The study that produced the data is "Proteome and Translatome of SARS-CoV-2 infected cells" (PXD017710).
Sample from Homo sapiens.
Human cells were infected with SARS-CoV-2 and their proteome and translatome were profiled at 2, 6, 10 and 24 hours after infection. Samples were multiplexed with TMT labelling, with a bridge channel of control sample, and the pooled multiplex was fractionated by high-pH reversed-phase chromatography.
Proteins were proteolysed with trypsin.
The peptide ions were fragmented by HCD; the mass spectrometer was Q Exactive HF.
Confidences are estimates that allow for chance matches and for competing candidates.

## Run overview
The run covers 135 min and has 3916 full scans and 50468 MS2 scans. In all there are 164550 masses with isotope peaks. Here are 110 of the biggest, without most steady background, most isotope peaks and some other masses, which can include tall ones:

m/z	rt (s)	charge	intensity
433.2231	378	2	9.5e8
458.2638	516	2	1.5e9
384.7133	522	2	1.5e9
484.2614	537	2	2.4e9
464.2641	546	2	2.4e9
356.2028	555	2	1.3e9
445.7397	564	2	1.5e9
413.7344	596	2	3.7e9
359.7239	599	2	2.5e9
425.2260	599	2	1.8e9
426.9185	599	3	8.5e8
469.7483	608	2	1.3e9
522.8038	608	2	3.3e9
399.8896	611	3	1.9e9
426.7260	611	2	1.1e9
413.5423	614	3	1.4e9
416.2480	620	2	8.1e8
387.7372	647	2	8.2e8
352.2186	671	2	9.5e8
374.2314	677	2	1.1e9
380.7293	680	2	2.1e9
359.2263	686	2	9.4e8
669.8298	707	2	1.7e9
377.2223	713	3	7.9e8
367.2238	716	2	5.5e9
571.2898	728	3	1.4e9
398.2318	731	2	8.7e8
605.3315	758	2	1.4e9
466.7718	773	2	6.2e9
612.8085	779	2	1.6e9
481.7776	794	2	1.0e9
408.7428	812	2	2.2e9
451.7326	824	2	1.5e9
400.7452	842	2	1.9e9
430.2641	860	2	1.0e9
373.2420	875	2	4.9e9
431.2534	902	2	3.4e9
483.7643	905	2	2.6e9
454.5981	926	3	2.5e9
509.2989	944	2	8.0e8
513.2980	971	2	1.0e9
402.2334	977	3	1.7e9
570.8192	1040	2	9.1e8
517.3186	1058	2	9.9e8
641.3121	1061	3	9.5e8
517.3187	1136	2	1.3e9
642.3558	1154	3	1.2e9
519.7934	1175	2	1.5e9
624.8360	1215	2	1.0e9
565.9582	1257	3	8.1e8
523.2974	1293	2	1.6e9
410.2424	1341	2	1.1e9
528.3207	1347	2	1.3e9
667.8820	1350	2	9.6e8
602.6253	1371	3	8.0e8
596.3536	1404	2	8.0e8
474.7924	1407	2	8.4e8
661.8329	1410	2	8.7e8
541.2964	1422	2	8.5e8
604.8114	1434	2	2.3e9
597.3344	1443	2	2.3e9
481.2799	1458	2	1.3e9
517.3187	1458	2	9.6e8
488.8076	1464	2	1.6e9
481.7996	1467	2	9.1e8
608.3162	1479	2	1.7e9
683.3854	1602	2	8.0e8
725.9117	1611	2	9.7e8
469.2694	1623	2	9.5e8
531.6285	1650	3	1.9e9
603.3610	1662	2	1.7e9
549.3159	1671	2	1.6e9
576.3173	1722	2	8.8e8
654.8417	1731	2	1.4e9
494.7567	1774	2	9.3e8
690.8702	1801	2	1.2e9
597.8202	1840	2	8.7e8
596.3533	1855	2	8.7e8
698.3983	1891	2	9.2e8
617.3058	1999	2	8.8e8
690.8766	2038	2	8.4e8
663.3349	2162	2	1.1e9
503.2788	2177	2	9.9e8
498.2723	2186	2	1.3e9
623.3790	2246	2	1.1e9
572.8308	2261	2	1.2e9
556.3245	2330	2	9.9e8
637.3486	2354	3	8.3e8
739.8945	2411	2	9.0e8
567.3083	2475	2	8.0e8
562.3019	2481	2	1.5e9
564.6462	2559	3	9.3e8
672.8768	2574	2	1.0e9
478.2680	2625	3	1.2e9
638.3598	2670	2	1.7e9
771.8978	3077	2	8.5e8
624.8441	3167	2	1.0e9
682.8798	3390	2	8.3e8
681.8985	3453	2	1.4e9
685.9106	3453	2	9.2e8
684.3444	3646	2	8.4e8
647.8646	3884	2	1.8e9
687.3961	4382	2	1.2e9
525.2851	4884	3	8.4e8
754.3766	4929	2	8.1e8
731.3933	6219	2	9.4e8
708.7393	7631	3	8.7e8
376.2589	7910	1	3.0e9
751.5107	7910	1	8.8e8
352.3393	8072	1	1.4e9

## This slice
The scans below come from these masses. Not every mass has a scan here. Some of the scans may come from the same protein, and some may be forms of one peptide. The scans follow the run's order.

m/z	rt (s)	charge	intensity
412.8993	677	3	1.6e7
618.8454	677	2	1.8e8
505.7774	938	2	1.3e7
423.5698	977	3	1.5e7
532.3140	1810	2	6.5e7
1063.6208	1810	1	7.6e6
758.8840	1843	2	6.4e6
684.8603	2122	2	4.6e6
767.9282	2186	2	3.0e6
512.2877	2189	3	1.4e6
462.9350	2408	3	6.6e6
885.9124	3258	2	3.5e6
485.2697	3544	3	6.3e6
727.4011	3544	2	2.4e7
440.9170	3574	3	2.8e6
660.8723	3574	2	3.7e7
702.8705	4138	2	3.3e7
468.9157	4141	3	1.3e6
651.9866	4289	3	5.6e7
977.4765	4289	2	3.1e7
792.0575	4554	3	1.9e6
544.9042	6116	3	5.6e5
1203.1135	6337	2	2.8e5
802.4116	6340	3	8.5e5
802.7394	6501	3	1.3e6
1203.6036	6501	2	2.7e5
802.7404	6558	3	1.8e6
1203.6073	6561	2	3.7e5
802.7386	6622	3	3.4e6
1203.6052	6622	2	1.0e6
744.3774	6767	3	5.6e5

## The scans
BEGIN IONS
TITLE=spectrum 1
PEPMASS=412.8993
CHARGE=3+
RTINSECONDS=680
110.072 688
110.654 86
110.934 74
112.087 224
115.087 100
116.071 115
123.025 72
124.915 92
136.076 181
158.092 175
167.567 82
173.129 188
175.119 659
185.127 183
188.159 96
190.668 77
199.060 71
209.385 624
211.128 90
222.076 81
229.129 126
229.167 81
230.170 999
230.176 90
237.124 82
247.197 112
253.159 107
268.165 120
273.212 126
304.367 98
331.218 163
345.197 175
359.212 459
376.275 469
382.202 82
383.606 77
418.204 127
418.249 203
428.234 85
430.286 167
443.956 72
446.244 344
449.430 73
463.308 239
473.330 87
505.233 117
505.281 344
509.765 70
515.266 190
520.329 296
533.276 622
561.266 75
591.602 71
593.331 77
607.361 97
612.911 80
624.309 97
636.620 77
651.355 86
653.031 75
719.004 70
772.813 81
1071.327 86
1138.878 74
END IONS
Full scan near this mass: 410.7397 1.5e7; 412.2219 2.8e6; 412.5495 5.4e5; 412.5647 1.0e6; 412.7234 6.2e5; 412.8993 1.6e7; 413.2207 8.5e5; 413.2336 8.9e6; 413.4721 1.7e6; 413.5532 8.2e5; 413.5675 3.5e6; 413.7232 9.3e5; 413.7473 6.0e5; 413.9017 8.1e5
Identified fragments: 230.170 whole tag, 331.218 a(1), 359.212 b(1), 376.275 y(1), 418.249 a(2), 428.234 b(2)-H2O, 446.244 b(2), 463.308 y(2), 505.281 a(3), 515.266 b(3)-H2O, 520.329 y(3), 533.276 b(3), 607.361 y(4)
Call: (+229.16)-ESSPSGSK(+229.16)
Assignment confidence: 99%
From: MICOS complex subunit MIC19 (CHCHD3, Q9NX63)

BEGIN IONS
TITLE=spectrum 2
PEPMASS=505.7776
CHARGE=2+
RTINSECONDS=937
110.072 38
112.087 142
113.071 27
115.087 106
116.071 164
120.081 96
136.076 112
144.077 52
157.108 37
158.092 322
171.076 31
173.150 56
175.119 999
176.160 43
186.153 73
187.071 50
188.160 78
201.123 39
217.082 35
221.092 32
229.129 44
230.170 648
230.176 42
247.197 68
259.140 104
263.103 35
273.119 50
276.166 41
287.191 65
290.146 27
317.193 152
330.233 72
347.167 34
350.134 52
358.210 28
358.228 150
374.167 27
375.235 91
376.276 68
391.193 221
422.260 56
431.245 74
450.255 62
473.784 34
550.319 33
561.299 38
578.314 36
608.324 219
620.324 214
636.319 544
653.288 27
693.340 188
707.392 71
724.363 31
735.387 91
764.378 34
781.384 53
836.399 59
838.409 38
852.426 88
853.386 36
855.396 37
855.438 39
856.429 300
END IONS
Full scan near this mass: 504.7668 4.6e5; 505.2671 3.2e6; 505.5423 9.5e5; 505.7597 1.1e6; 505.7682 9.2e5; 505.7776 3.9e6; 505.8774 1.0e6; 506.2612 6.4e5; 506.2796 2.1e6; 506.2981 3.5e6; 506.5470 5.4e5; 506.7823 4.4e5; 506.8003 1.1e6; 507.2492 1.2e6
Identified fragments: 112.087 R-NH3 immonium, 136.076 Y immonium, 157.108 y(1)-H2O, 158.092 y(1)-NH3, 175.119 y(1), 230.170 whole tag, 259.140 y(2)-NH3, 276.166 y(2), 287.191 b(1), 350.134 internal YGE, 358.210 y(3)-NH3, 375.235 y(3), 422.260 a(2), 450.255 b(2), 561.299 y(5), 608.324 a(4), 636.319 b(4), 707.392 a(5), 724.363 y(6), 735.387 b(5)
Call: (+229.16)-GYGEVTR
Assignment confidence: 95%
From: Mitochondrial import inner membrane translocase subunit Tim21 (TIMM21, Q9BVV7)

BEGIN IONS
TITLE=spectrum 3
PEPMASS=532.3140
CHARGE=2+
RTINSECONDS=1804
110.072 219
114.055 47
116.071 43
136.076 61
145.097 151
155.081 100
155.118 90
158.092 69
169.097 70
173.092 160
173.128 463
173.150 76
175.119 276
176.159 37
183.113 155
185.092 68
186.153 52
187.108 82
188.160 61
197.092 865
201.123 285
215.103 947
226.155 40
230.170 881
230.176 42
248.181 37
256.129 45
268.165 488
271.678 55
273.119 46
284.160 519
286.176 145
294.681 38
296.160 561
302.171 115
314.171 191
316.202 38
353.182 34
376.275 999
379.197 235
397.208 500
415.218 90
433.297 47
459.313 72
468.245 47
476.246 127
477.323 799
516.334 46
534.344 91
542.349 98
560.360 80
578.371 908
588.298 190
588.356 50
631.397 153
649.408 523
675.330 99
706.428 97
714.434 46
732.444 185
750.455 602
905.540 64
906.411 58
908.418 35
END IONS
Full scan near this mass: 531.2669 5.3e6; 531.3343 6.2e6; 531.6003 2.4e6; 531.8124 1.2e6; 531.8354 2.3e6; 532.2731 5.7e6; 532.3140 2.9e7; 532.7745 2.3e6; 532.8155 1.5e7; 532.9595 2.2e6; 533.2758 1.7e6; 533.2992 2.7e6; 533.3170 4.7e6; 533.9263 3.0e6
Identified fragments: 114.055 b(1), 145.097 internal TA-CO, 155.081 internal TA-H2O, 173.092 internal TA, 173.128 internal TV-CO, 183.113 internal TV-H2O, 187.108 a(2), 197.092 b(2)-H2O, 201.123 internal TV, 215.103 b(2), 230.170 whole tag, 284.160 internal TVT-H2O, 286.176 a(3), 296.160 b(3)-H2O, 302.171 internal TVT, 314.171 b(3), 316.202 y(4)-H2O(2+), 376.275 y(1), 397.208 b(4)-H2O, 415.218 b(4), 459.313 y(2)-H2O, 468.245 b(5)-H2O, 477.323 y(2), 560.360 y(3)-H2O, 578.371 y(3), 631.397 y(4)-H2O, 649.408 y(4), 732.444 y(5)-H2O, 750.455 y(5)
Call: (+42.01)-ATVTATTK(+229.16)
Assignment confidence: 99%
From: RuvB-like 2 (RUVBL2, Q9Y230)

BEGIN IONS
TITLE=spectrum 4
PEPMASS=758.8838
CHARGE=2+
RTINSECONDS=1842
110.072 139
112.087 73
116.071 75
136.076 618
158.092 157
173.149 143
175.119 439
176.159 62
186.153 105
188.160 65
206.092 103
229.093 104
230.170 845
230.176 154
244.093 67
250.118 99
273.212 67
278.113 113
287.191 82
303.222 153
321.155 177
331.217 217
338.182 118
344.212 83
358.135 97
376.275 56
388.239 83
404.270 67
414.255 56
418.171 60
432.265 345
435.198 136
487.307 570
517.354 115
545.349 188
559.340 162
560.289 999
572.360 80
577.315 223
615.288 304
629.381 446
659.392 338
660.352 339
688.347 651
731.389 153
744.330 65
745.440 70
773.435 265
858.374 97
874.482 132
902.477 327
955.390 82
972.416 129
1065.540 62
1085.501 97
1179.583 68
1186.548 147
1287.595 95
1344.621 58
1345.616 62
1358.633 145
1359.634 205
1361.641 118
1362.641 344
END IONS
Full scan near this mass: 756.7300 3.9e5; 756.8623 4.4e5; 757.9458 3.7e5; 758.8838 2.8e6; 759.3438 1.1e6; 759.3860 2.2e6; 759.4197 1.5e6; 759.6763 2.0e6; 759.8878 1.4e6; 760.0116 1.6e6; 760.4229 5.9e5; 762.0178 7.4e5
Identified fragments: 112.087 R-NH3 immonium, 136.076 Y immonium, 158.092 y(1)-NH3, 175.119 y(1), 230.170 whole tag, 303.222 a(1), 321.155 y(2)-NH3, 331.217 b(1), 338.182 y(2), 358.135 internal NNE, 404.270 a(2), 414.255 b(2)-H2O, 432.265 b(2), 435.198 y(3)-NH3, 517.354 a(3), 545.349 b(3), 615.288 y(4), 659.392 b(4), 744.330 y(5), 745.440 a(5), 773.435 b(5), 858.374 y(6), 874.482 a(6), 902.477 b(6), 955.390 y(7)-NH3, 972.416 y(7), 1065.540 b(7), 1085.501 y(8), 1179.583 b(8), 1186.548 y(9)
Call: (+229.16)-TTINNEYNYR
Assignment confidence: 99%
From: Insulin-like growth factor 1 receptor (IGF1R, P08069)

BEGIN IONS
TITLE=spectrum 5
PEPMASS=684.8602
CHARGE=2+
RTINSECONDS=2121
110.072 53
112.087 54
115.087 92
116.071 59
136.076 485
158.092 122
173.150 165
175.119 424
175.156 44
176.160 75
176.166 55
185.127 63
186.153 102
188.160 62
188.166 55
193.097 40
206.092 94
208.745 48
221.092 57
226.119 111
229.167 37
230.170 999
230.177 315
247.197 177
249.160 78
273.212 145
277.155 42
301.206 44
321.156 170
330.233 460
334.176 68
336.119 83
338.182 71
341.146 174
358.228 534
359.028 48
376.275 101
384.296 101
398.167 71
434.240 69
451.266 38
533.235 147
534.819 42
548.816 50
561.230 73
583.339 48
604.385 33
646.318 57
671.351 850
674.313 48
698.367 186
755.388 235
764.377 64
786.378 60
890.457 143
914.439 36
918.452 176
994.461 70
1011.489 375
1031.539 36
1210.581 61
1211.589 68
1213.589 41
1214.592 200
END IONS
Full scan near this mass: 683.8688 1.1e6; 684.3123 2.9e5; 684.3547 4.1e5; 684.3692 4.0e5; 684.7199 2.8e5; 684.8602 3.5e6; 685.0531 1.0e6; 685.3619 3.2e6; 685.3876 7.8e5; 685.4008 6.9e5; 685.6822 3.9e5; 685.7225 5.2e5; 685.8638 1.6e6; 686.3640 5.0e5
Identified fragments: 112.087 R-NH3 immonium, 136.076 Y immonium, 158.092 y(1)-NH3, 175.119 y(1), 193.097 internal GY-CO, 221.092 internal GY, 226.119 internal PQ, 230.170 whole tag, 249.160 internal YL-CO, 277.155 internal YL, 321.156 y(2)-NH3, 330.233 a(1), 334.176 internal GYL, 336.119 internal DGY, 338.182 y(2), 341.146 internal PQD, 358.228 b(1), 398.167 internal PQDG, 434.240 y(3)-NH3, 451.266 y(3), 561.230 internal PQDGY, 583.339 b(3), 671.351 y(5), 674.313 internal PQDGYL, 698.367 b(4), 755.388 b(5), 786.378 y(6), 890.457 a(6), 914.439 y(7), 918.452 b(6), 994.461 y(8)-NH3, 1011.489 y(8), 1031.539 b(7)
Call: (+229.16)-QPQDGYLYR
Assignment confidence: 99%
From: Insulin-like growth factor 1 receptor (IGF1R, P08069)

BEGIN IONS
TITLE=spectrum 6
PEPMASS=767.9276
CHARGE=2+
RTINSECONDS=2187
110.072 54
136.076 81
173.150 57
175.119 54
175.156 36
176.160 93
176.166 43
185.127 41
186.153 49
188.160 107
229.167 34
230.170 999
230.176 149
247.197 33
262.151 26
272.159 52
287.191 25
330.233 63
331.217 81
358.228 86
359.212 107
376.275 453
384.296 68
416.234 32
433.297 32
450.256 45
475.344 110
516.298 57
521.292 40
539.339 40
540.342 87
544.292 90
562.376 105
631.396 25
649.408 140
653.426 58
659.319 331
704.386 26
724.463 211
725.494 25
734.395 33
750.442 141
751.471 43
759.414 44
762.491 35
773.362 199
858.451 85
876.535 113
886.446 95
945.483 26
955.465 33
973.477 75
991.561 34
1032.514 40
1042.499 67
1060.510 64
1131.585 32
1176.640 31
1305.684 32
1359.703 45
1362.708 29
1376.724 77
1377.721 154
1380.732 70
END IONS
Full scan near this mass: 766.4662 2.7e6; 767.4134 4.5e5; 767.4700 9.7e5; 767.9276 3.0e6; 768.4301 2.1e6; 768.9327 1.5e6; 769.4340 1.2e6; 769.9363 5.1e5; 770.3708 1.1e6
Identified fragments: 230.170 whole tag, 331.217 a(1), 359.212 b(1), 376.275 y(1), 416.234 b(2), 475.344 y(2), 516.298 a(3), 544.292 b(3), 562.376 y(3), 631.396 y(4)-H2O, 649.408 y(4), 659.319 b(4), 759.414 p-NH3(2+), 762.491 y(5), 773.362 b(5), 858.451 a(6), 876.535 y(6), 886.446 b(6), 945.483 a(7), 955.465 b(7)-H2O, 973.477 b(7), 991.561 y(7), 1032.514 a(8), 1042.499 b(8)-H2O, 1060.510 b(8), 1176.640 y(9)
Call: (+229.16)-Q(+0.98)GQDNLSSVK(+229.16)
Assignment confidence: 99%
From: Endoplasmic reticulum resident protein 29 (ERP29, P30040)

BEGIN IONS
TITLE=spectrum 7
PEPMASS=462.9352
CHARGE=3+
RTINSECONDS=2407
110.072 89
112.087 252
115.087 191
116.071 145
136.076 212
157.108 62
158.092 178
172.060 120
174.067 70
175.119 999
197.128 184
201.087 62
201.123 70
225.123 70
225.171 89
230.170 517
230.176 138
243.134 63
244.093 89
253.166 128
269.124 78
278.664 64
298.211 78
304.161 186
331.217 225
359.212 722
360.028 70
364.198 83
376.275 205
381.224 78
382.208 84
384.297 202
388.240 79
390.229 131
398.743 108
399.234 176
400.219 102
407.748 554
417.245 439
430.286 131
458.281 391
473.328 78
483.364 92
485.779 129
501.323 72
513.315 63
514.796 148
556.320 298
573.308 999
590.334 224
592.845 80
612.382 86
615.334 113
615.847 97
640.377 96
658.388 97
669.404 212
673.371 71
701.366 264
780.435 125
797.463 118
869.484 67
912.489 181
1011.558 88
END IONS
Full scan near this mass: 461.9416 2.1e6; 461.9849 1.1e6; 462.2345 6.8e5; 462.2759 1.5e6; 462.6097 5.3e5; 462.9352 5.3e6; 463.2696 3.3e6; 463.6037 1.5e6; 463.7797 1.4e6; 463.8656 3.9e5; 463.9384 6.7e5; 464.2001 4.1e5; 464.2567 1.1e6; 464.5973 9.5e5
Identified fragments: 112.087 R-NH3 immonium, 157.108 y(1)-H2O, 158.092 y(1)-NH3, 175.119 y(1), 225.123 internal LE-H2O, 230.170 whole tag, 243.134 internal LE, 244.093 internal DQ, 278.664 y(4)-NH3(2+), 304.161 y(2), 331.217 a(1), 359.212 b(1), 398.743 y(6)-H2O(2+), 399.234 y(3)-H2O, 400.219 y(3)-NH3, 407.748 y(6)(2+), 417.245 y(3), 430.286 a(2), 458.281 b(2), 485.779 b(6)(2+), 514.796 y(8)(2+), 556.320 y(4)-NH3, 573.308 b(3), 669.404 y(5)-NH3, 673.371 a(4), 701.366 b(4), 797.463 y(6)-NH3, 912.489 y(7)-NH3, 1011.558 y(8)-NH3
Call: (+229.16)-EVDQLRLER
Assignment confidence: 99%
From: Fragile X messenger ribonucleoprotein 1 (FMR1, Q06787)

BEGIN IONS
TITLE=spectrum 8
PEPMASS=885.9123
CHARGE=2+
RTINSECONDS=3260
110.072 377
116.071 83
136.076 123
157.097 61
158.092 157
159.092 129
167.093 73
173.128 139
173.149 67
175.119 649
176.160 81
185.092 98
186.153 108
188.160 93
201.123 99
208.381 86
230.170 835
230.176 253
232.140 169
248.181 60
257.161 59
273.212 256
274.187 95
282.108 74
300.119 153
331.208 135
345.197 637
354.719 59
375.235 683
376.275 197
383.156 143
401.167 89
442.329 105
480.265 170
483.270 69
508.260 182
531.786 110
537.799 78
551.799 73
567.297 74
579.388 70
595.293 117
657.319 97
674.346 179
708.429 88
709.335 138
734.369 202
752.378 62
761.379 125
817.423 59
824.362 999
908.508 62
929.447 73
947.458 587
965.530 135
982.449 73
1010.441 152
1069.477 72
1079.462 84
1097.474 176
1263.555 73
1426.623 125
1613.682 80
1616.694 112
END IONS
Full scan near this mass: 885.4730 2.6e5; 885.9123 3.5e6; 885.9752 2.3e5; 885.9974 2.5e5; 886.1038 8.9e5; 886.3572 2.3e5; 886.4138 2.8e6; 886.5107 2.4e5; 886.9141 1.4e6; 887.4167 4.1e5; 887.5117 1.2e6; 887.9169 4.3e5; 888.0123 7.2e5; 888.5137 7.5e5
Identified fragments: 136.076 Y immonium, 157.097 internal SP-CO, 158.092 y(1)-NH3, 159.092 W immonium, 173.128 internal TV-CO, 175.119 y(1), 185.092 internal SP, 201.123 internal TV, 230.170 whole tag, 257.161 y(2)-NH3, 274.187 y(2), 282.108 internal PSD-H2O, 300.119 internal PSD, 345.197 b(1), 375.235 y(3), 401.167 internal PSDT, 480.265 a(2), 508.260 b(2), 567.297 a(3), 595.293 b(3), 657.319 y(6)-NH3, 674.346 y(6), 709.335 b(4), 761.379 y(7), 824.362 b(5), 929.447 y(8)-H2O, 947.458 y(8), 982.449 a(6), 1010.441 b(6), 1069.477 a(7), 1079.462 b(7)-H2O, 1097.474 b(7), 1263.555 y(11), 1426.623 y(12)
Call: (+229.16)-DYSNDWSPSDTVR
Assignment confidence: 99%
From: Spermatogenesis-defective protein 39 homolog (VIPAS39, Q9H9C1)

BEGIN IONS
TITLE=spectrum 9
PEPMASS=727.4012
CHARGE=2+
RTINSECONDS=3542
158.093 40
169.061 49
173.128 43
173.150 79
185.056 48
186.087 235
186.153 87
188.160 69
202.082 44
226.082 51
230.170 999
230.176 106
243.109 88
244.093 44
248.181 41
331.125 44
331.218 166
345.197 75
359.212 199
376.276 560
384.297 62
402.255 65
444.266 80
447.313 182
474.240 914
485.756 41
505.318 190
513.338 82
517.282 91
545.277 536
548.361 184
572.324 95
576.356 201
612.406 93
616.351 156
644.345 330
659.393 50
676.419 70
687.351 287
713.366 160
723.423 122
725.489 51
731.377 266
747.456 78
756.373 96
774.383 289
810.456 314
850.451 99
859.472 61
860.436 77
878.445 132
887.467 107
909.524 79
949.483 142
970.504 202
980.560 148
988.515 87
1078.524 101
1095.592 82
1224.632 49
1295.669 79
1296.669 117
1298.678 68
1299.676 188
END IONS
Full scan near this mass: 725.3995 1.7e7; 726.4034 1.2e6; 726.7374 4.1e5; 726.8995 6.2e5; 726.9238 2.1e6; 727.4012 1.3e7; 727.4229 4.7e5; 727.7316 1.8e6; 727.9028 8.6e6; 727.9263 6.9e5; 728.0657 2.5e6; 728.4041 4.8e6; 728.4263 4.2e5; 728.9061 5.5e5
Identified fragments: 230.170 whole tag, 331.218 a(1), 359.212 b(1), 376.276 y(1), 474.240 b(2), 505.318 y(2), 517.282 a(3), 545.277 b(3), 576.356 y(3), 616.351 a(4), 644.345 b(4), 713.366 b(5)-H2O, 723.423 y(4), 731.377 b(5), 810.456 y(5), 850.451 a(6), 860.436 b(6)-H2O, 878.445 b(6), 909.524 y(6), 949.483 b(7), 980.560 y(7), 1078.524 b(8), 1095.592 y(8)
Call: (+229.16)-EDAVSFAEK(+229.16)
Assignment confidence: 99%
From: NADH dehydrogenase [ubiquinone] iron-sulfur protein 4, mitochondrial (NDUFS4, O43181)

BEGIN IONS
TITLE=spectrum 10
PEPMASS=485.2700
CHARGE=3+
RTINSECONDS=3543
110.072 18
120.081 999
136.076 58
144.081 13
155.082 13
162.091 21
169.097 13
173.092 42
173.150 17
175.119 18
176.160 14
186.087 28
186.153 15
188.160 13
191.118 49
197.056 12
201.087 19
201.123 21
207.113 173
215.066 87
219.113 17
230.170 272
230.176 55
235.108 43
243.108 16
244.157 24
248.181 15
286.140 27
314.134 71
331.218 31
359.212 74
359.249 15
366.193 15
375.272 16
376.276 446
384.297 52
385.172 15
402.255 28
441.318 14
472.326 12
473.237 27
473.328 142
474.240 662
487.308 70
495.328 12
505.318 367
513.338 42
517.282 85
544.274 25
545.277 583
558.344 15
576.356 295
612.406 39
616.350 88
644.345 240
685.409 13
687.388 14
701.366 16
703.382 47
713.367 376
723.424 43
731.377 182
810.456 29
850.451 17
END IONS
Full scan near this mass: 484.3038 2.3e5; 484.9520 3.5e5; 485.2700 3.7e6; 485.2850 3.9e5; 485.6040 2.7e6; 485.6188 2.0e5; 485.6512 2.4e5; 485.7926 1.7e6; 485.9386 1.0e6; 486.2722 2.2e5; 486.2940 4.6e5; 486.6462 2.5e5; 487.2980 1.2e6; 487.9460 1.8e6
The same neutral mass as scan 9, in a different charge state and at about the same time. Recurring here: that scan's b(3), b(4), b(5), y(1), y(2), y(3), y(4) and y(5).
Identified fragments: 120.081 F immonium, 173.092 internal AE-CO, 191.118 internal FA-CO, 201.087 internal AE, 207.113 internal SF-CO, 219.113 internal FA, 230.170 whole tag, 235.108 internal SF, 244.157 y(2)-H2O(2+), 286.140 internal DAV, 331.218 a(1), 359.212 b(1), 359.249 y(1)-NH3, 376.276 y(1), 474.240 b(2), 487.308 y(2)-H2O, 505.318 y(2), 517.282 a(3), 545.277 b(3), 558.344 y(3)-H2O, 576.356 y(3), 616.350 a(4), 644.345 b(4), 703.382 a(5), 713.367 b(5)-H2O, 723.424 y(4), 731.377 b(5), 810.456 y(5)
Call: (+229.16)-EDAVSFAEK(+229.16)
Assignment confidence: 99%
From: NADH dehydrogenase [ubiquinone] iron-sulfur protein 4, mitochondrial (NDUFS4, O43181)

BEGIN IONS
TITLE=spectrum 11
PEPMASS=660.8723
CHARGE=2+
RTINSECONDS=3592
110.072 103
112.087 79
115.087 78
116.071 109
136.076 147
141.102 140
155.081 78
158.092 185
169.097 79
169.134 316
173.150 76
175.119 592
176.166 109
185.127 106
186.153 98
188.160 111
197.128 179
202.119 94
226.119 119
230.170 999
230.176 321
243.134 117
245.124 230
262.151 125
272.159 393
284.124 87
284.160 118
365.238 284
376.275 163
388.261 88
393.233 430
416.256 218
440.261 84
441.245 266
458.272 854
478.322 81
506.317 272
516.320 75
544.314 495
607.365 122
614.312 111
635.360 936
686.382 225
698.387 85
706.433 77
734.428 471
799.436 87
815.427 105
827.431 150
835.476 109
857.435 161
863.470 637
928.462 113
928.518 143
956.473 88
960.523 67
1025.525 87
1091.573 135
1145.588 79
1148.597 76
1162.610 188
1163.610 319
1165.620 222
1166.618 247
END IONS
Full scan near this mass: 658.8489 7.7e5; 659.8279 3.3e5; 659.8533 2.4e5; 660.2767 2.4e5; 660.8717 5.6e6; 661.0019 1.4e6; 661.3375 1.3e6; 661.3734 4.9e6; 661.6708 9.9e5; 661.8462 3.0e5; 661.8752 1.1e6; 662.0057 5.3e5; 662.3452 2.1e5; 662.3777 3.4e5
Identified fragments: 112.087 R-NH3 immonium, 136.076 Y immonium, 158.092 y(1)-NH3, 169.134 internal PV-CO, 175.119 y(1), 197.128 internal PV, 230.170 whole tag, 243.134 internal LE, 245.124 y(2)-NH3, 262.151 y(2), 284.160 internal PVS, 365.238 a(1), 393.233 b(1), 440.261 y(4)-H2O, 441.245 y(4)-NH3, 458.272 y(4), 478.322 a(2), 506.317 b(2), 607.365 a(3), 635.360 b(3), 686.382 y(6), 706.433 a(4), 734.428 b(4), 815.427 y(7), 835.476 a(5), 863.470 b(5), 960.523 b(6)
Call: (+229.16)-YLEVEPVSR
Assignment confidence: 99%
From: Ergosterol biosynthetic protein 28 homolog (ERG28, Q9UKR5)

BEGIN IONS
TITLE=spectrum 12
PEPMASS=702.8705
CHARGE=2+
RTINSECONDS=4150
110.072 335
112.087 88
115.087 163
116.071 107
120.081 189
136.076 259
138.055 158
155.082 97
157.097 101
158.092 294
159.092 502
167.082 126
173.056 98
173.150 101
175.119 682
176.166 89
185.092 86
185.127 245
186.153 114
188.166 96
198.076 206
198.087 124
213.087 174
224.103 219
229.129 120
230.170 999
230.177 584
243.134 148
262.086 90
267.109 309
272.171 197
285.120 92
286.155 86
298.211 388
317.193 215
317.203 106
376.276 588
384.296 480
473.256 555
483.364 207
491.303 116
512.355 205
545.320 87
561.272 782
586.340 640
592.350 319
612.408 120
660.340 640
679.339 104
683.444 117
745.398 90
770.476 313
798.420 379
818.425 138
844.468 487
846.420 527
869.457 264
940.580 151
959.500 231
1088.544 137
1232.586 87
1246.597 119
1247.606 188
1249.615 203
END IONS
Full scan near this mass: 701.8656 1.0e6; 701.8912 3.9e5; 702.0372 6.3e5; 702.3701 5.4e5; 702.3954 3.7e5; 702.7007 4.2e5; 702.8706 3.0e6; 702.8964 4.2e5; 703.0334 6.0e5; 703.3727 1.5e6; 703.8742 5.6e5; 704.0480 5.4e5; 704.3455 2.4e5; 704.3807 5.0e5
Identified fragments: 112.087 R-NH3 immonium, 158.092 y(1)-NH3, 159.092 W immonium, 175.119 y(1), 229.129 y(2)-NH3, 230.170 whole tag, 317.193 y(3), 317.203 b(1), 561.272 b(3), 660.340 b(4), 745.398 y(6), 818.425 a(5), 844.468 y(7), 846.420 b(5), 959.500 b(6), 1088.544 b(7)
Call: (+229.16)-SEDVWLEAAR
Assignment confidence: 99%
From: Pre-mRNA-processing factor 6 (PRPF6, O94906)

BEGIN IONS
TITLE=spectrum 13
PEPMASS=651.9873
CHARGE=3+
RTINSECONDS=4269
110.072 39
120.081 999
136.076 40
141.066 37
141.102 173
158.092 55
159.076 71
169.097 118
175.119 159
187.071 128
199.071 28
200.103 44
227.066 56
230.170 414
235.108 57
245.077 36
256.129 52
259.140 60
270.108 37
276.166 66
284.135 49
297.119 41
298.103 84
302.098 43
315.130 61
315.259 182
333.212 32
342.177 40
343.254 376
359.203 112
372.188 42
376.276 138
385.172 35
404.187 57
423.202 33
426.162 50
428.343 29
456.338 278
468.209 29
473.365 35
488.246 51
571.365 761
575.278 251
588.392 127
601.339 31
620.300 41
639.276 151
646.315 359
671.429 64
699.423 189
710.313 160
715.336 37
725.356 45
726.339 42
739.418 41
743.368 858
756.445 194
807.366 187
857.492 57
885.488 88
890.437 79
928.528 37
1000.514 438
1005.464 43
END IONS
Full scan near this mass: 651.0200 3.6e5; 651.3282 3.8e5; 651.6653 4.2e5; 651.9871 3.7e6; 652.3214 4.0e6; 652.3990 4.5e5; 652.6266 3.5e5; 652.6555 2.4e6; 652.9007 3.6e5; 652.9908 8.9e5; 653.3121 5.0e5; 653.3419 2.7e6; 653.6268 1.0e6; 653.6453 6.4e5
Identified fragments: 120.081 F immonium, 141.066 internal AS-H2O, 141.102 internal PA-CO, 158.092 y(1)-NH3, 159.076 internal AS, 169.097 internal PA, 175.119 y(1), 187.071 internal GE, 227.066 internal ED-H2O, 230.170 whole tag, 245.077 internal ED, 256.129 internal PAS, 259.140 y(2)-NH3, 276.166 y(2), 297.119 internal QGE-H2O, 302.098 internal GED, 315.130 internal QGE, 315.259 a(1), 343.254 b(1), 359.203 y(3)-CH4SO, 372.188 y(7)-CH4SO(2+), 385.172 internal PASE, 404.187 y(7)(2+), 423.202 y(3), 428.343 a(2), 456.338 b(2), 488.246 y(4)-CH4SO, 571.365 b(3), 575.278 y(5)-CH4SO, 639.276 y(5), 646.315 p-NH3(3+), 671.429 a(4), 699.423 b(4), 710.313 y(6), 739.418 b(5)-NH3, 743.368 y(7)-CH4SO, 756.445 b(5), 807.366 y(7), 857.492 a(6), 885.488 b(6), 890.437 y(8)-CH4SO, 1000.514 b(7), 1005.464 y(9)-CH4SO
Call: (+229.16)-ILDQGEDFPASEM(+15.99)TR
Assignment confidence: 99%
From: Endoplasmic reticulum resident protein 29 (ERP29, P30040)

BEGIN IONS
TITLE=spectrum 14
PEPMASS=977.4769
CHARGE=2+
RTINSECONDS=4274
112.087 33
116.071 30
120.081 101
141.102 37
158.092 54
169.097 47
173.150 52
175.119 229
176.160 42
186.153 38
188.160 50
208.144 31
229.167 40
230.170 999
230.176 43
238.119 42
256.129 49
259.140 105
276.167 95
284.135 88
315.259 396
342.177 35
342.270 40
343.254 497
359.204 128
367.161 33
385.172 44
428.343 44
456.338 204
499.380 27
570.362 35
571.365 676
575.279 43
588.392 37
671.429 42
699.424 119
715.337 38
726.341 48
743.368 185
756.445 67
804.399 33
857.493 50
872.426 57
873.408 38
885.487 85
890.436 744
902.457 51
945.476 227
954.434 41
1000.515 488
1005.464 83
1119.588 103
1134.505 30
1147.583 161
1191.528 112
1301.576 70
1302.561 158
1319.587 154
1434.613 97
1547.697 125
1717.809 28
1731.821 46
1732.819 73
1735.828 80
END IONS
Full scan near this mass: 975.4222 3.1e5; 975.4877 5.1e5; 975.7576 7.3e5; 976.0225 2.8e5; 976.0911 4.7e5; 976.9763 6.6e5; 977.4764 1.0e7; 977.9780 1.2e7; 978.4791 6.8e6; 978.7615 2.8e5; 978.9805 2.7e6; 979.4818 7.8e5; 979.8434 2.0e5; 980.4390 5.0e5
The same neutral mass as scan 13, in a different charge state and at about the same time. Recurring here: that scan's b(2), b(3), b(4), b(5), b(6), b(7), y(1) and y(2).
Identified fragments: 112.087 R-NH3 immonium, 120.081 F immonium, 141.102 internal PA-CO, 158.092 y(1)-NH3, 169.097 internal PA, 175.119 y(1), 230.170 whole tag, 238.119 internal PAS-H2O, 256.129 internal PAS, 259.140 y(2)-NH3, 276.167 y(2), 315.259 a(1), 343.254 b(1), 359.204 y(3)-CH4SO, 385.172 internal PASE, 428.343 a(2), 456.338 b(2), 571.365 b(3), 575.279 y(5)-CH4SO, 671.429 a(4), 699.424 b(4), 743.368 y(7)-CH4SO, 756.445 b(5), 857.493 a(6), 885.487 b(6), 890.436 y(8)-CH4SO, 945.476 p-CH4SO(2+), 954.434 y(8), 1000.515 b(7), 1005.464 y(9)-CH4SO, 1119.588 a(8), 1134.505 y(10)-CH4SO, 1147.583 b(8), 1191.528 y(11)-CH4SO, 1319.587 y(12)-CH4SO, 1434.613 y(13)-CH4SO, 1547.697 y(14)-CH4SO
Call: (+229.16)-ILDQGEDFPASEM(+15.99)TR
Assignment confidence: 99%
From: Endoplasmic reticulum resident protein 29 (ERP29, P30040)

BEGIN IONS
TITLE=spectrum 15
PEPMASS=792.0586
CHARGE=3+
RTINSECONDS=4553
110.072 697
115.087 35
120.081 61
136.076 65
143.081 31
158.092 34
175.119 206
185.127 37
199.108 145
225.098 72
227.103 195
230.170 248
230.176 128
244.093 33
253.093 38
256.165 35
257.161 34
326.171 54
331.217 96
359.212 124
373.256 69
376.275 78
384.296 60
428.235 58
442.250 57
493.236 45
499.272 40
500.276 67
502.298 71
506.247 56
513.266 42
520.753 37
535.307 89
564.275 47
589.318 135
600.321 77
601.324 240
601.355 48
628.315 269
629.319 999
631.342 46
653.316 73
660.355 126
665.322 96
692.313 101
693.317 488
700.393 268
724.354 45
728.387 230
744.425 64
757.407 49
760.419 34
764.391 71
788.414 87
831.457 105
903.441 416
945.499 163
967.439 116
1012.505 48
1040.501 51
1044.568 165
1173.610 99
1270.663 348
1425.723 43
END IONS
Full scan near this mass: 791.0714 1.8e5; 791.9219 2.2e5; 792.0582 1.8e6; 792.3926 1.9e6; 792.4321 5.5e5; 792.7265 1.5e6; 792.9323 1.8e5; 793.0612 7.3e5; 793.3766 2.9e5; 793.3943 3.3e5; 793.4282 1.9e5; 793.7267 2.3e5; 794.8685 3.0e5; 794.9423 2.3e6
Identified fragments: 110.072 H immonium, 120.081 F immonium, 158.092 y(1)-NH3, 175.119 y(1), 230.170 whole tag, 257.161 y(2)-NH3, 326.171 internal PEV, 331.217 a(1), 359.212 b(1), 373.256 y(3), 442.250 b(2)-CH4SO, 502.298 y(4), 506.247 b(2), 589.318 b(3)-CH4SO, 631.342 y(5), 653.316 b(3), 660.355 b(4)-CH4SO, 724.354 b(4), 744.425 y(6), 788.414 b(5)-CH4SO, 831.457 y(7), 903.441 b(6)-CH4SO, 945.499 y(8), 967.439 b(6), 1040.501 b(7)-CH4SO, 1044.568 y(9), 1173.610 y(10), 1270.663 y(11)
Call: (+229.16)-EM(+15.99)FAQDHPEVNSLEEVVR
Assignment confidence: 99%
From: NADP-dependent malic enzyme, mitochondrial (ME3, Q16798)

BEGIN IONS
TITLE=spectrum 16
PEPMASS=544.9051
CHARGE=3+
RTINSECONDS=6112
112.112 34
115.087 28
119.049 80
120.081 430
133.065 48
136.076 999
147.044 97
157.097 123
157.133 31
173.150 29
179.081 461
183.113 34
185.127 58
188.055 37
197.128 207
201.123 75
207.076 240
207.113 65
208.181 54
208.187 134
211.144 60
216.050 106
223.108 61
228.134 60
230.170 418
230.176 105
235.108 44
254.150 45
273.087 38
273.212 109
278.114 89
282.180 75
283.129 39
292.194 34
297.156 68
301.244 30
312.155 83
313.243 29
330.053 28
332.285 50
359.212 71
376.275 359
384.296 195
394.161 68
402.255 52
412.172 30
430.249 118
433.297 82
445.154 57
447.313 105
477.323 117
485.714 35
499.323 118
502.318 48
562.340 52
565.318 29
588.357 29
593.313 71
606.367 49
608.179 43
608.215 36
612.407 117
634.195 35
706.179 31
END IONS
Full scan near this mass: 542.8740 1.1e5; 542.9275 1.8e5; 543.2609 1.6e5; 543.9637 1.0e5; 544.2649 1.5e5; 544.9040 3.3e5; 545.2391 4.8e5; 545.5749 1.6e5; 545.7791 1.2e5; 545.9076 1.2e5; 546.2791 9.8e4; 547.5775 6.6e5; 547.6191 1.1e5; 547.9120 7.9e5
Identified fragments: none
Call: none found

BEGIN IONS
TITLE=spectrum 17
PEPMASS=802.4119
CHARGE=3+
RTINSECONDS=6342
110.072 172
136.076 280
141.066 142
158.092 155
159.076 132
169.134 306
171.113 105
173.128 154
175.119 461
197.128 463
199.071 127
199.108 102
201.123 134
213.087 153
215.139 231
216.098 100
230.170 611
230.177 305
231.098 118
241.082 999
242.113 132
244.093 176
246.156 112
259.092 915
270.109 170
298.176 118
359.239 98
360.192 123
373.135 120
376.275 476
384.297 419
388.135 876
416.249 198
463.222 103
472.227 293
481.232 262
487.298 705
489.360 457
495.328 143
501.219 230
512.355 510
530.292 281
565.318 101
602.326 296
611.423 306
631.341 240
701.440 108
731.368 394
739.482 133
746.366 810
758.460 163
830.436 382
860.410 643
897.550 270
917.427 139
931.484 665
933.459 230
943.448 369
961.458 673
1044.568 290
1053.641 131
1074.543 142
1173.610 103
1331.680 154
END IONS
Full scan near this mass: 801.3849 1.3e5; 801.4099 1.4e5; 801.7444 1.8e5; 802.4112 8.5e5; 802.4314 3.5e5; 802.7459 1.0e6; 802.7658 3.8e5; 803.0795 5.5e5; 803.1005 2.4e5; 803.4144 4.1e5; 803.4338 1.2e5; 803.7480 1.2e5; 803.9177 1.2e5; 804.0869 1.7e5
Identified fragments: 158.092 y(1)-NH3, 175.119 y(1), 230.170 whole tag, 246.156 y(2), 359.239 y(3), 373.135 internal EDQ, 416.249 b(1), 487.298 y(4), 530.292 b(2), 602.326 y(5), 631.341 b(3), 731.368 y(6), 746.366 b(4), 830.436 y(7), 860.410 b(5), 931.484 y(8), 933.459 a(6), 943.448 b(6)-H2O, 961.458 b(6), 1044.568 y(9), 1074.543 b(7), 1173.610 y(10), 1331.680 y(12)
Call: (+229.16)-WNTDNTLGTEITVEDQLAR
Assignment confidence: 99%
From: Non-selective voltage-gated ion channel VDAC1 (VDAC1, P21796)

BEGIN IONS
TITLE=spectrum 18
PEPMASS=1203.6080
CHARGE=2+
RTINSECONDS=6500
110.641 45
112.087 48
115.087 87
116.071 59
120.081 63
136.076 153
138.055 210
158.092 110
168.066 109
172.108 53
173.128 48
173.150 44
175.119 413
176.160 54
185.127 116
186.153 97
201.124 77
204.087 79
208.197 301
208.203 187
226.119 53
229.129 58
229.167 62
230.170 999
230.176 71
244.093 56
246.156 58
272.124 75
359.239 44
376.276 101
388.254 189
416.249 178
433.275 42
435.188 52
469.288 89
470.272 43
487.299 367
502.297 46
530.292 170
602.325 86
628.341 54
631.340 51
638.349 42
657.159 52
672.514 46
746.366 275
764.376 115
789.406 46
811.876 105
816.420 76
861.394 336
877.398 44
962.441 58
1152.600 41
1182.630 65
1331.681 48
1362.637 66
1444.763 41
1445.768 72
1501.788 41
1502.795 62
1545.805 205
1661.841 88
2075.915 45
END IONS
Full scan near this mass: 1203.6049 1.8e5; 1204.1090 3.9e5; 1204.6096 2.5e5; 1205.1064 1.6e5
Against scan 17, this peptide measures about 0.99 Da heavier. The peaks in common include that scan's b(3), b(4), y(1), y(2), y(3), y(4), y(5) and y(12). Shifted by that mass: scan 17's b(5) to 861.394, b(6) to 962.441.
Identified fragments: 112.087 R-NH3 immonium, 158.092 y(1)-NH3, 175.119 y(1), 229.129 y(2)-NH3, 230.170 whole tag, 246.156 y(2), 359.239 y(3), 388.254 a(1), 416.249 b(1), 469.288 y(4)-H2O, 470.272 y(4)-NH3, 487.299 y(4), 502.297 a(2), 530.292 b(2), 602.325 y(5), 631.340 b(3), 746.366 b(4), 861.394 b(5), 962.441 b(6), 1331.681 y(12), 1362.637 b(10), 1444.763 y(13), 1445.768 y(13) 13C, 1545.805 y(14)
Call: (+229.16)-WNTDN(+0.98)TLGTEITVEDQLAR
Assignment confidence: 99%
From: Non-selective voltage-gated ion channel VDAC1 (VDAC1, P21796)

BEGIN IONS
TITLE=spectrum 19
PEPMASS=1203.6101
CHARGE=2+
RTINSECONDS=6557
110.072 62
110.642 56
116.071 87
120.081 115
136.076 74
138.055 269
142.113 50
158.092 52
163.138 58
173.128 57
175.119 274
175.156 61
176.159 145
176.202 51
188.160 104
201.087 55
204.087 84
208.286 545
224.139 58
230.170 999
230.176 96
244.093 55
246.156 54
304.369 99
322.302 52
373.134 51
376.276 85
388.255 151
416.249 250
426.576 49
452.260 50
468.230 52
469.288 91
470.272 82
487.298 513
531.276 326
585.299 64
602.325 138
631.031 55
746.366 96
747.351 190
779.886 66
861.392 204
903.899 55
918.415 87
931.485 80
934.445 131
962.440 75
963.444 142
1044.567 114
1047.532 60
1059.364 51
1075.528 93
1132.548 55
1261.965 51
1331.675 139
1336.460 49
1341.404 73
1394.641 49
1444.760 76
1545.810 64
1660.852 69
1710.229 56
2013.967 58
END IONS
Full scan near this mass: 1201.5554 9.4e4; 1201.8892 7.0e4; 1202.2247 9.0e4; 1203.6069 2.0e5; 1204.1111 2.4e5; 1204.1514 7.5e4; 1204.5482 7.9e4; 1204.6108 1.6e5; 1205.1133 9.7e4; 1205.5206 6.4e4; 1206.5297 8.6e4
Same precursor as scan 18. A modification may sit on another residue here, which would move the fragments between the two sites. Shared peaks include that scan's b(6), y(1), y(2), y(4), y(5), y(12), y(13) and y(14).
Identified fragments: 158.092 y(1)-NH3, 175.119 y(1), 230.170 whole tag, 246.156 y(2), 373.134 internal EDQ, 388.255 a(1), 416.249 b(1), 469.288 y(4)-H2O, 470.272 y(4)-NH3, 487.298 y(4), 531.276 b(2), 585.299 y(5)-NH3, 602.325 y(5), 747.351 b(4), 861.392 b(5), 931.485 y(8), 934.445 a(6), 962.440 b(6), 1044.567 y(9), 1047.532 a(7), 1075.528 b(7), 1132.548 b(8), 1331.675 y(12), 1444.760 y(13), 1545.810 y(14)
Call: (+229.16)-WN(+0.98)TDNTLGTEITVEDQLAR
Assignment confidence: 95%
From: Non-selective voltage-gated ion channel VDAC1 (VDAC1, P21796)

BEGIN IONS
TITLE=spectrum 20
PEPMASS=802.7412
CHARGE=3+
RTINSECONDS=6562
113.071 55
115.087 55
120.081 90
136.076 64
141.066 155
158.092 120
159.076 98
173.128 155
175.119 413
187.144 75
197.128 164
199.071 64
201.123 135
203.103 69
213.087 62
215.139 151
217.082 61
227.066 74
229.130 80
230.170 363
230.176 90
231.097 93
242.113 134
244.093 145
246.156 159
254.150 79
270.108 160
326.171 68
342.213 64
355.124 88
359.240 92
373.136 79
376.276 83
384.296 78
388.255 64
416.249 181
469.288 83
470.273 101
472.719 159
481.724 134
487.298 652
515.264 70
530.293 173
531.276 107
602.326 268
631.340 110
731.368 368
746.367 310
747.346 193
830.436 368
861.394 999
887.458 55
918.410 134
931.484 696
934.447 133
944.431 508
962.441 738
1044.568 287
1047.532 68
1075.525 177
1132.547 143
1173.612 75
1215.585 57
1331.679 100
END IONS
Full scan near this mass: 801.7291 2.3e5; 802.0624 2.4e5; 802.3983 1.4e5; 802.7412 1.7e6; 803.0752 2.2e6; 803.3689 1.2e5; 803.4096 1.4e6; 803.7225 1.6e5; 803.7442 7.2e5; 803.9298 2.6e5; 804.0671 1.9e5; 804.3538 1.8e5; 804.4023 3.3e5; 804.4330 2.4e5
Same neutral mass as scan 18, in a different charge state. Shared peaks include scan 18's b(5), b(6), y(1), y(2), y(3), y(4), y(5) and y(12).
Identified fragments: 141.066 internal GT-H2O, 158.092 y(1)-NH3, 159.076 internal GT, 173.128 internal TV-CO, 175.119 y(1), 187.144 internal TL-CO, 197.128 internal TL-H2O, 199.071 internal TD-H2O, 201.123 internal TV, 203.103 internal TE-CO, 213.087 internal TE-H2O, 215.139 internal TL, 217.082 internal TD, 229.130 y(2)-NH3, 230.170 whole tag, 231.097 internal TE, 244.093 internal DQ, 246.156 y(2), 342.213 y(3)-NH3, 355.124 internal EDQ-H2O, 359.240 y(3), 373.136 internal EDQ, 388.255 a(1), 416.249 b(1), 469.288 y(4)-H2O, 470.273 y(4)-NH3, 487.298 y(4), 530.293 b(2), 602.326 y(5), 631.340 b(3), 731.368 y(6), 746.367 b(4), 830.436 y(7), 861.394 b(5), 931.484 y(8), 934.447 a(6), 944.431 b(6)-H2O, 962.441 b(6), 1044.568 y(9), 1047.532 a(7), 1075.525 b(7), 1132.547 b(8), 1173.612 y(10), 1215.585 b(9)-H2O, 1331.679 y(12)
Call: (+229.16)-WNTDN(+0.98)TLGTEITVEDQLAR
Assignment confidence: 98%
From: Non-selective voltage-gated ion channel VDAC1 (VDAC1, P21796)

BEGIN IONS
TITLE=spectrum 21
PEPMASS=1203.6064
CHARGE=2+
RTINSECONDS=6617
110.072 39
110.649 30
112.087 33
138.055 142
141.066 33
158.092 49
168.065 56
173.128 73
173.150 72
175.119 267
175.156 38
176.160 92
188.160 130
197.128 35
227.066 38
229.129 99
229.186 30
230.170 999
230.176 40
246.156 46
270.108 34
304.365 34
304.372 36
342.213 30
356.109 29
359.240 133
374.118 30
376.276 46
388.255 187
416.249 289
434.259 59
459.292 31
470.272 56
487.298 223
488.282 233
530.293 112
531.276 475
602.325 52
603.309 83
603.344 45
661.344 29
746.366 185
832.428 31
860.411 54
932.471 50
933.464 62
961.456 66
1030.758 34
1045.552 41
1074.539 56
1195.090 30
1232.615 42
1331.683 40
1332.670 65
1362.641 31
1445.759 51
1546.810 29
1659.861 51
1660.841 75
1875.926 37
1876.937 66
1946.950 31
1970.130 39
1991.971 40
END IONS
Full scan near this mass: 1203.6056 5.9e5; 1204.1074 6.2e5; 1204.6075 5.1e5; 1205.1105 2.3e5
The same precursor as scan 18, but 2 min later. A modification may sit on another residue here, which would move the fragments between the two sites. The peaks in common include that scan's b(1), b(2), b(4), y(1), y(2) and y(3).
Identified fragments: 112.087 R-NH3 immonium, 158.092 y(1)-NH3, 175.119 y(1), 229.129 y(2)-NH3, 230.170 whole tag, 246.156 y(2), 342.213 y(3)-NH3, 356.109 internal EDQ(+0.98)-H2O, 359.240 y(3), 374.118 internal EDQ(+0.98), 388.255 a(1), 416.249 b(1), 470.272 y(4)-H2O, 488.282 y(4), 530.293 b(2), 603.309 y(5), 603.344 a(3), 746.366 b(4), 860.411 b(5), 932.471 y(8), 933.464 a(6), 961.456 b(6), 1045.552 y(9), 1074.539 b(7), 1195.090 p-NH3(2+), 1232.615 b(9), 1332.670 y(12), 1445.759 y(13), 1546.810 y(14), 1660.841 y(15)
Call: (+229.16)-WNTDNTLGTEITVEDQ(+0.98)LAR
Assignment confidence: 95%
From: Non-selective voltage-gated ion channel VDAC1 (VDAC1, P21796)

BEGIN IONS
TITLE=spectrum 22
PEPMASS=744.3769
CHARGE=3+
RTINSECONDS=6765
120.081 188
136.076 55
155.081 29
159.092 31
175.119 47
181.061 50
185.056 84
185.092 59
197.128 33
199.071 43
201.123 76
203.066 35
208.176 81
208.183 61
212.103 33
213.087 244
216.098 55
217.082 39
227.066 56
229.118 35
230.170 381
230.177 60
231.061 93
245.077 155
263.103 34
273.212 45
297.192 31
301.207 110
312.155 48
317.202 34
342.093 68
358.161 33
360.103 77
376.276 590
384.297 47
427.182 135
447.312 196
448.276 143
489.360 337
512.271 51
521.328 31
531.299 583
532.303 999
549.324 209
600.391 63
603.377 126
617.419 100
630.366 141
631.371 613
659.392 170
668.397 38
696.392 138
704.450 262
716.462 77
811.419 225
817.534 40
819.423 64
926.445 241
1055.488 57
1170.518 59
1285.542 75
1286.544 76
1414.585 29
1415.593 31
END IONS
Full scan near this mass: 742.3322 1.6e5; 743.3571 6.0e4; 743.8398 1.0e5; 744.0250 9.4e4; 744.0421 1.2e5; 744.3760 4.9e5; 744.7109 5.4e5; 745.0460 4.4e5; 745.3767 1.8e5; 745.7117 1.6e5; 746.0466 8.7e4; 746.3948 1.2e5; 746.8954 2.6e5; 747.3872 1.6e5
Identified fragments: 120.081 F immonium, 201.123 internal LS, 203.066 internal DD-CO, 216.098 internal SQ, 217.082 internal DE-CO, 227.066 internal DE-H2O, 230.170 whole tag, 231.061 internal DD, 245.077 internal DE, 263.103 internal FD, 273.212 a(1), 301.207 b(1), 342.093 internal DDE-H2O, 358.161 internal DEL, 360.103 internal DDE, 376.276 y(1), 448.276 b(2), 489.360 y(2), 521.328 a(3), 549.324 b(3), 600.391 y(3)-NH3, 617.419 y(3), 668.397 a(4), 696.392 b(4), 704.450 y(4), 811.419 b(5), 817.534 y(5), 926.445 b(6), 1055.488 b(7), 1170.518 b(8), 1285.542 b(9), 1286.544 b(9) 13C, 1414.585 b(10), 1415.593 b(10) 13C
Call: (+229.16)-AFTFDDEDDELSQLK(+229.16)
Assignment confidence: 99%
From: Spermatogenesis-defective protein 39 homolog (VIPAS39, Q9H9C1)

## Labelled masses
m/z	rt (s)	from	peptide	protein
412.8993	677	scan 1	(+229.16)-ESSPSGSK(+229.16)	CHCHD3
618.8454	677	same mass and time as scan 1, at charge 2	(+229.16)-ESSPSGSK(+229.16)	CHCHD3
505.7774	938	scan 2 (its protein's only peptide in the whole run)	(+229.16)-GYGEVTR	TIMM21 (rests on one peptide)
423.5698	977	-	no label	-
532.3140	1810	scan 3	(+42.01)-ATVTATTK(+229.16)	RUVBL2
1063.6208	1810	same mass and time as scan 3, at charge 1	(+42.01)-ATVTATTK(+229.16)	RUVBL2
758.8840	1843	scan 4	(+229.16)-TTINNEYNYR	IGF1R
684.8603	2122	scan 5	(+229.16)-QPQDGYLYR	IGF1R
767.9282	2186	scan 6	(+229.16)-Q(+0.98)GQDNLSSVK(+229.16)	ERP29
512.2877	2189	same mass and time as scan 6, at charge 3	(+229.16)-Q(+0.98)GQDNLSSVK(+229.16)	ERP29
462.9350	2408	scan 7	(+229.16)-EVDQLRLER	FMR1
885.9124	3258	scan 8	(+229.16)-DYSNDWSPSDTVR	VIPAS39
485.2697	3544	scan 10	(+229.16)-EDAVSFAEK(+229.16)	NDUFS4
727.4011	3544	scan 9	(+229.16)-EDAVSFAEK(+229.16)	NDUFS4
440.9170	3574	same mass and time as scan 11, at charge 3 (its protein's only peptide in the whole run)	(+229.16)-YLEVEPVSR	ERG28 (rests on one peptide)
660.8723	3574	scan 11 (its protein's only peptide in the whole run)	(+229.16)-YLEVEPVSR	ERG28 (rests on one peptide)
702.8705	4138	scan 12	(+229.16)-SEDVWLEAAR	PRPF6
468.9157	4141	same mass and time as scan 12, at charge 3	(+229.16)-SEDVWLEAAR	PRPF6
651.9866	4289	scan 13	(+229.16)-ILDQGEDFPASEM(+15.99)TR	ERP29
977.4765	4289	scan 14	(+229.16)-ILDQGEDFPASEM(+15.99)TR	ERP29
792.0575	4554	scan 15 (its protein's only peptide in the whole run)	(+229.16)-EM(+15.99)FAQDHPEVNSLEEVVR	ME3 (rests on one peptide)
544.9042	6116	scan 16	no label	-
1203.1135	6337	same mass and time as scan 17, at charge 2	(+229.16)-WNTDNTLGTEITVEDQLAR	VDAC1
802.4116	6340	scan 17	(+229.16)-WNTDNTLGTEITVEDQLAR	VDAC1
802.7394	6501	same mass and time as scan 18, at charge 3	(+229.16)-WNTDN(+0.98)TLGTEITVEDQLAR	VDAC1
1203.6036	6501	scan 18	(+229.16)-WNTDN(+0.98)TLGTEITVEDQLAR	VDAC1
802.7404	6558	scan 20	(+229.16)-WNTDN(+0.98)TLGTEITVEDQLAR	VDAC1
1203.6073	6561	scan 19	(+229.16)-WN(+0.98)TDNTLGTEITVEDQLAR	VDAC1
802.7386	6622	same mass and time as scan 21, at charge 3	(+229.16)-WNTDNTLGTEITVEDQ(+0.98)LAR	VDAC1
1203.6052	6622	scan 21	(+229.16)-WNTDNTLGTEITVEDQ(+0.98)LAR	VDAC1
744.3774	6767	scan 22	(+229.16)-AFTFDDEDDELSQLK(+229.16)	VIPAS39

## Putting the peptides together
- Scans 4 and 5: 2 peptides of Insulin-like growth factor 1 receptor (IGF1R, P08069). These scans cover residues 195-204 and 651-659 of its 1367 residues.
- Scans 6, 13 and 14: 2 peptides of Endoplasmic reticulum resident protein 29 (ERP29, P30040). These scans cover residues 183-192 and 209-223 of its 261 residues.
- Scans 8 and 22: 2 peptides of Spermatogenesis-defective protein 39 homolog (VIPAS39, Q9H9C1). These scans cover residues 19-33 and 150-162 of its 493 residues.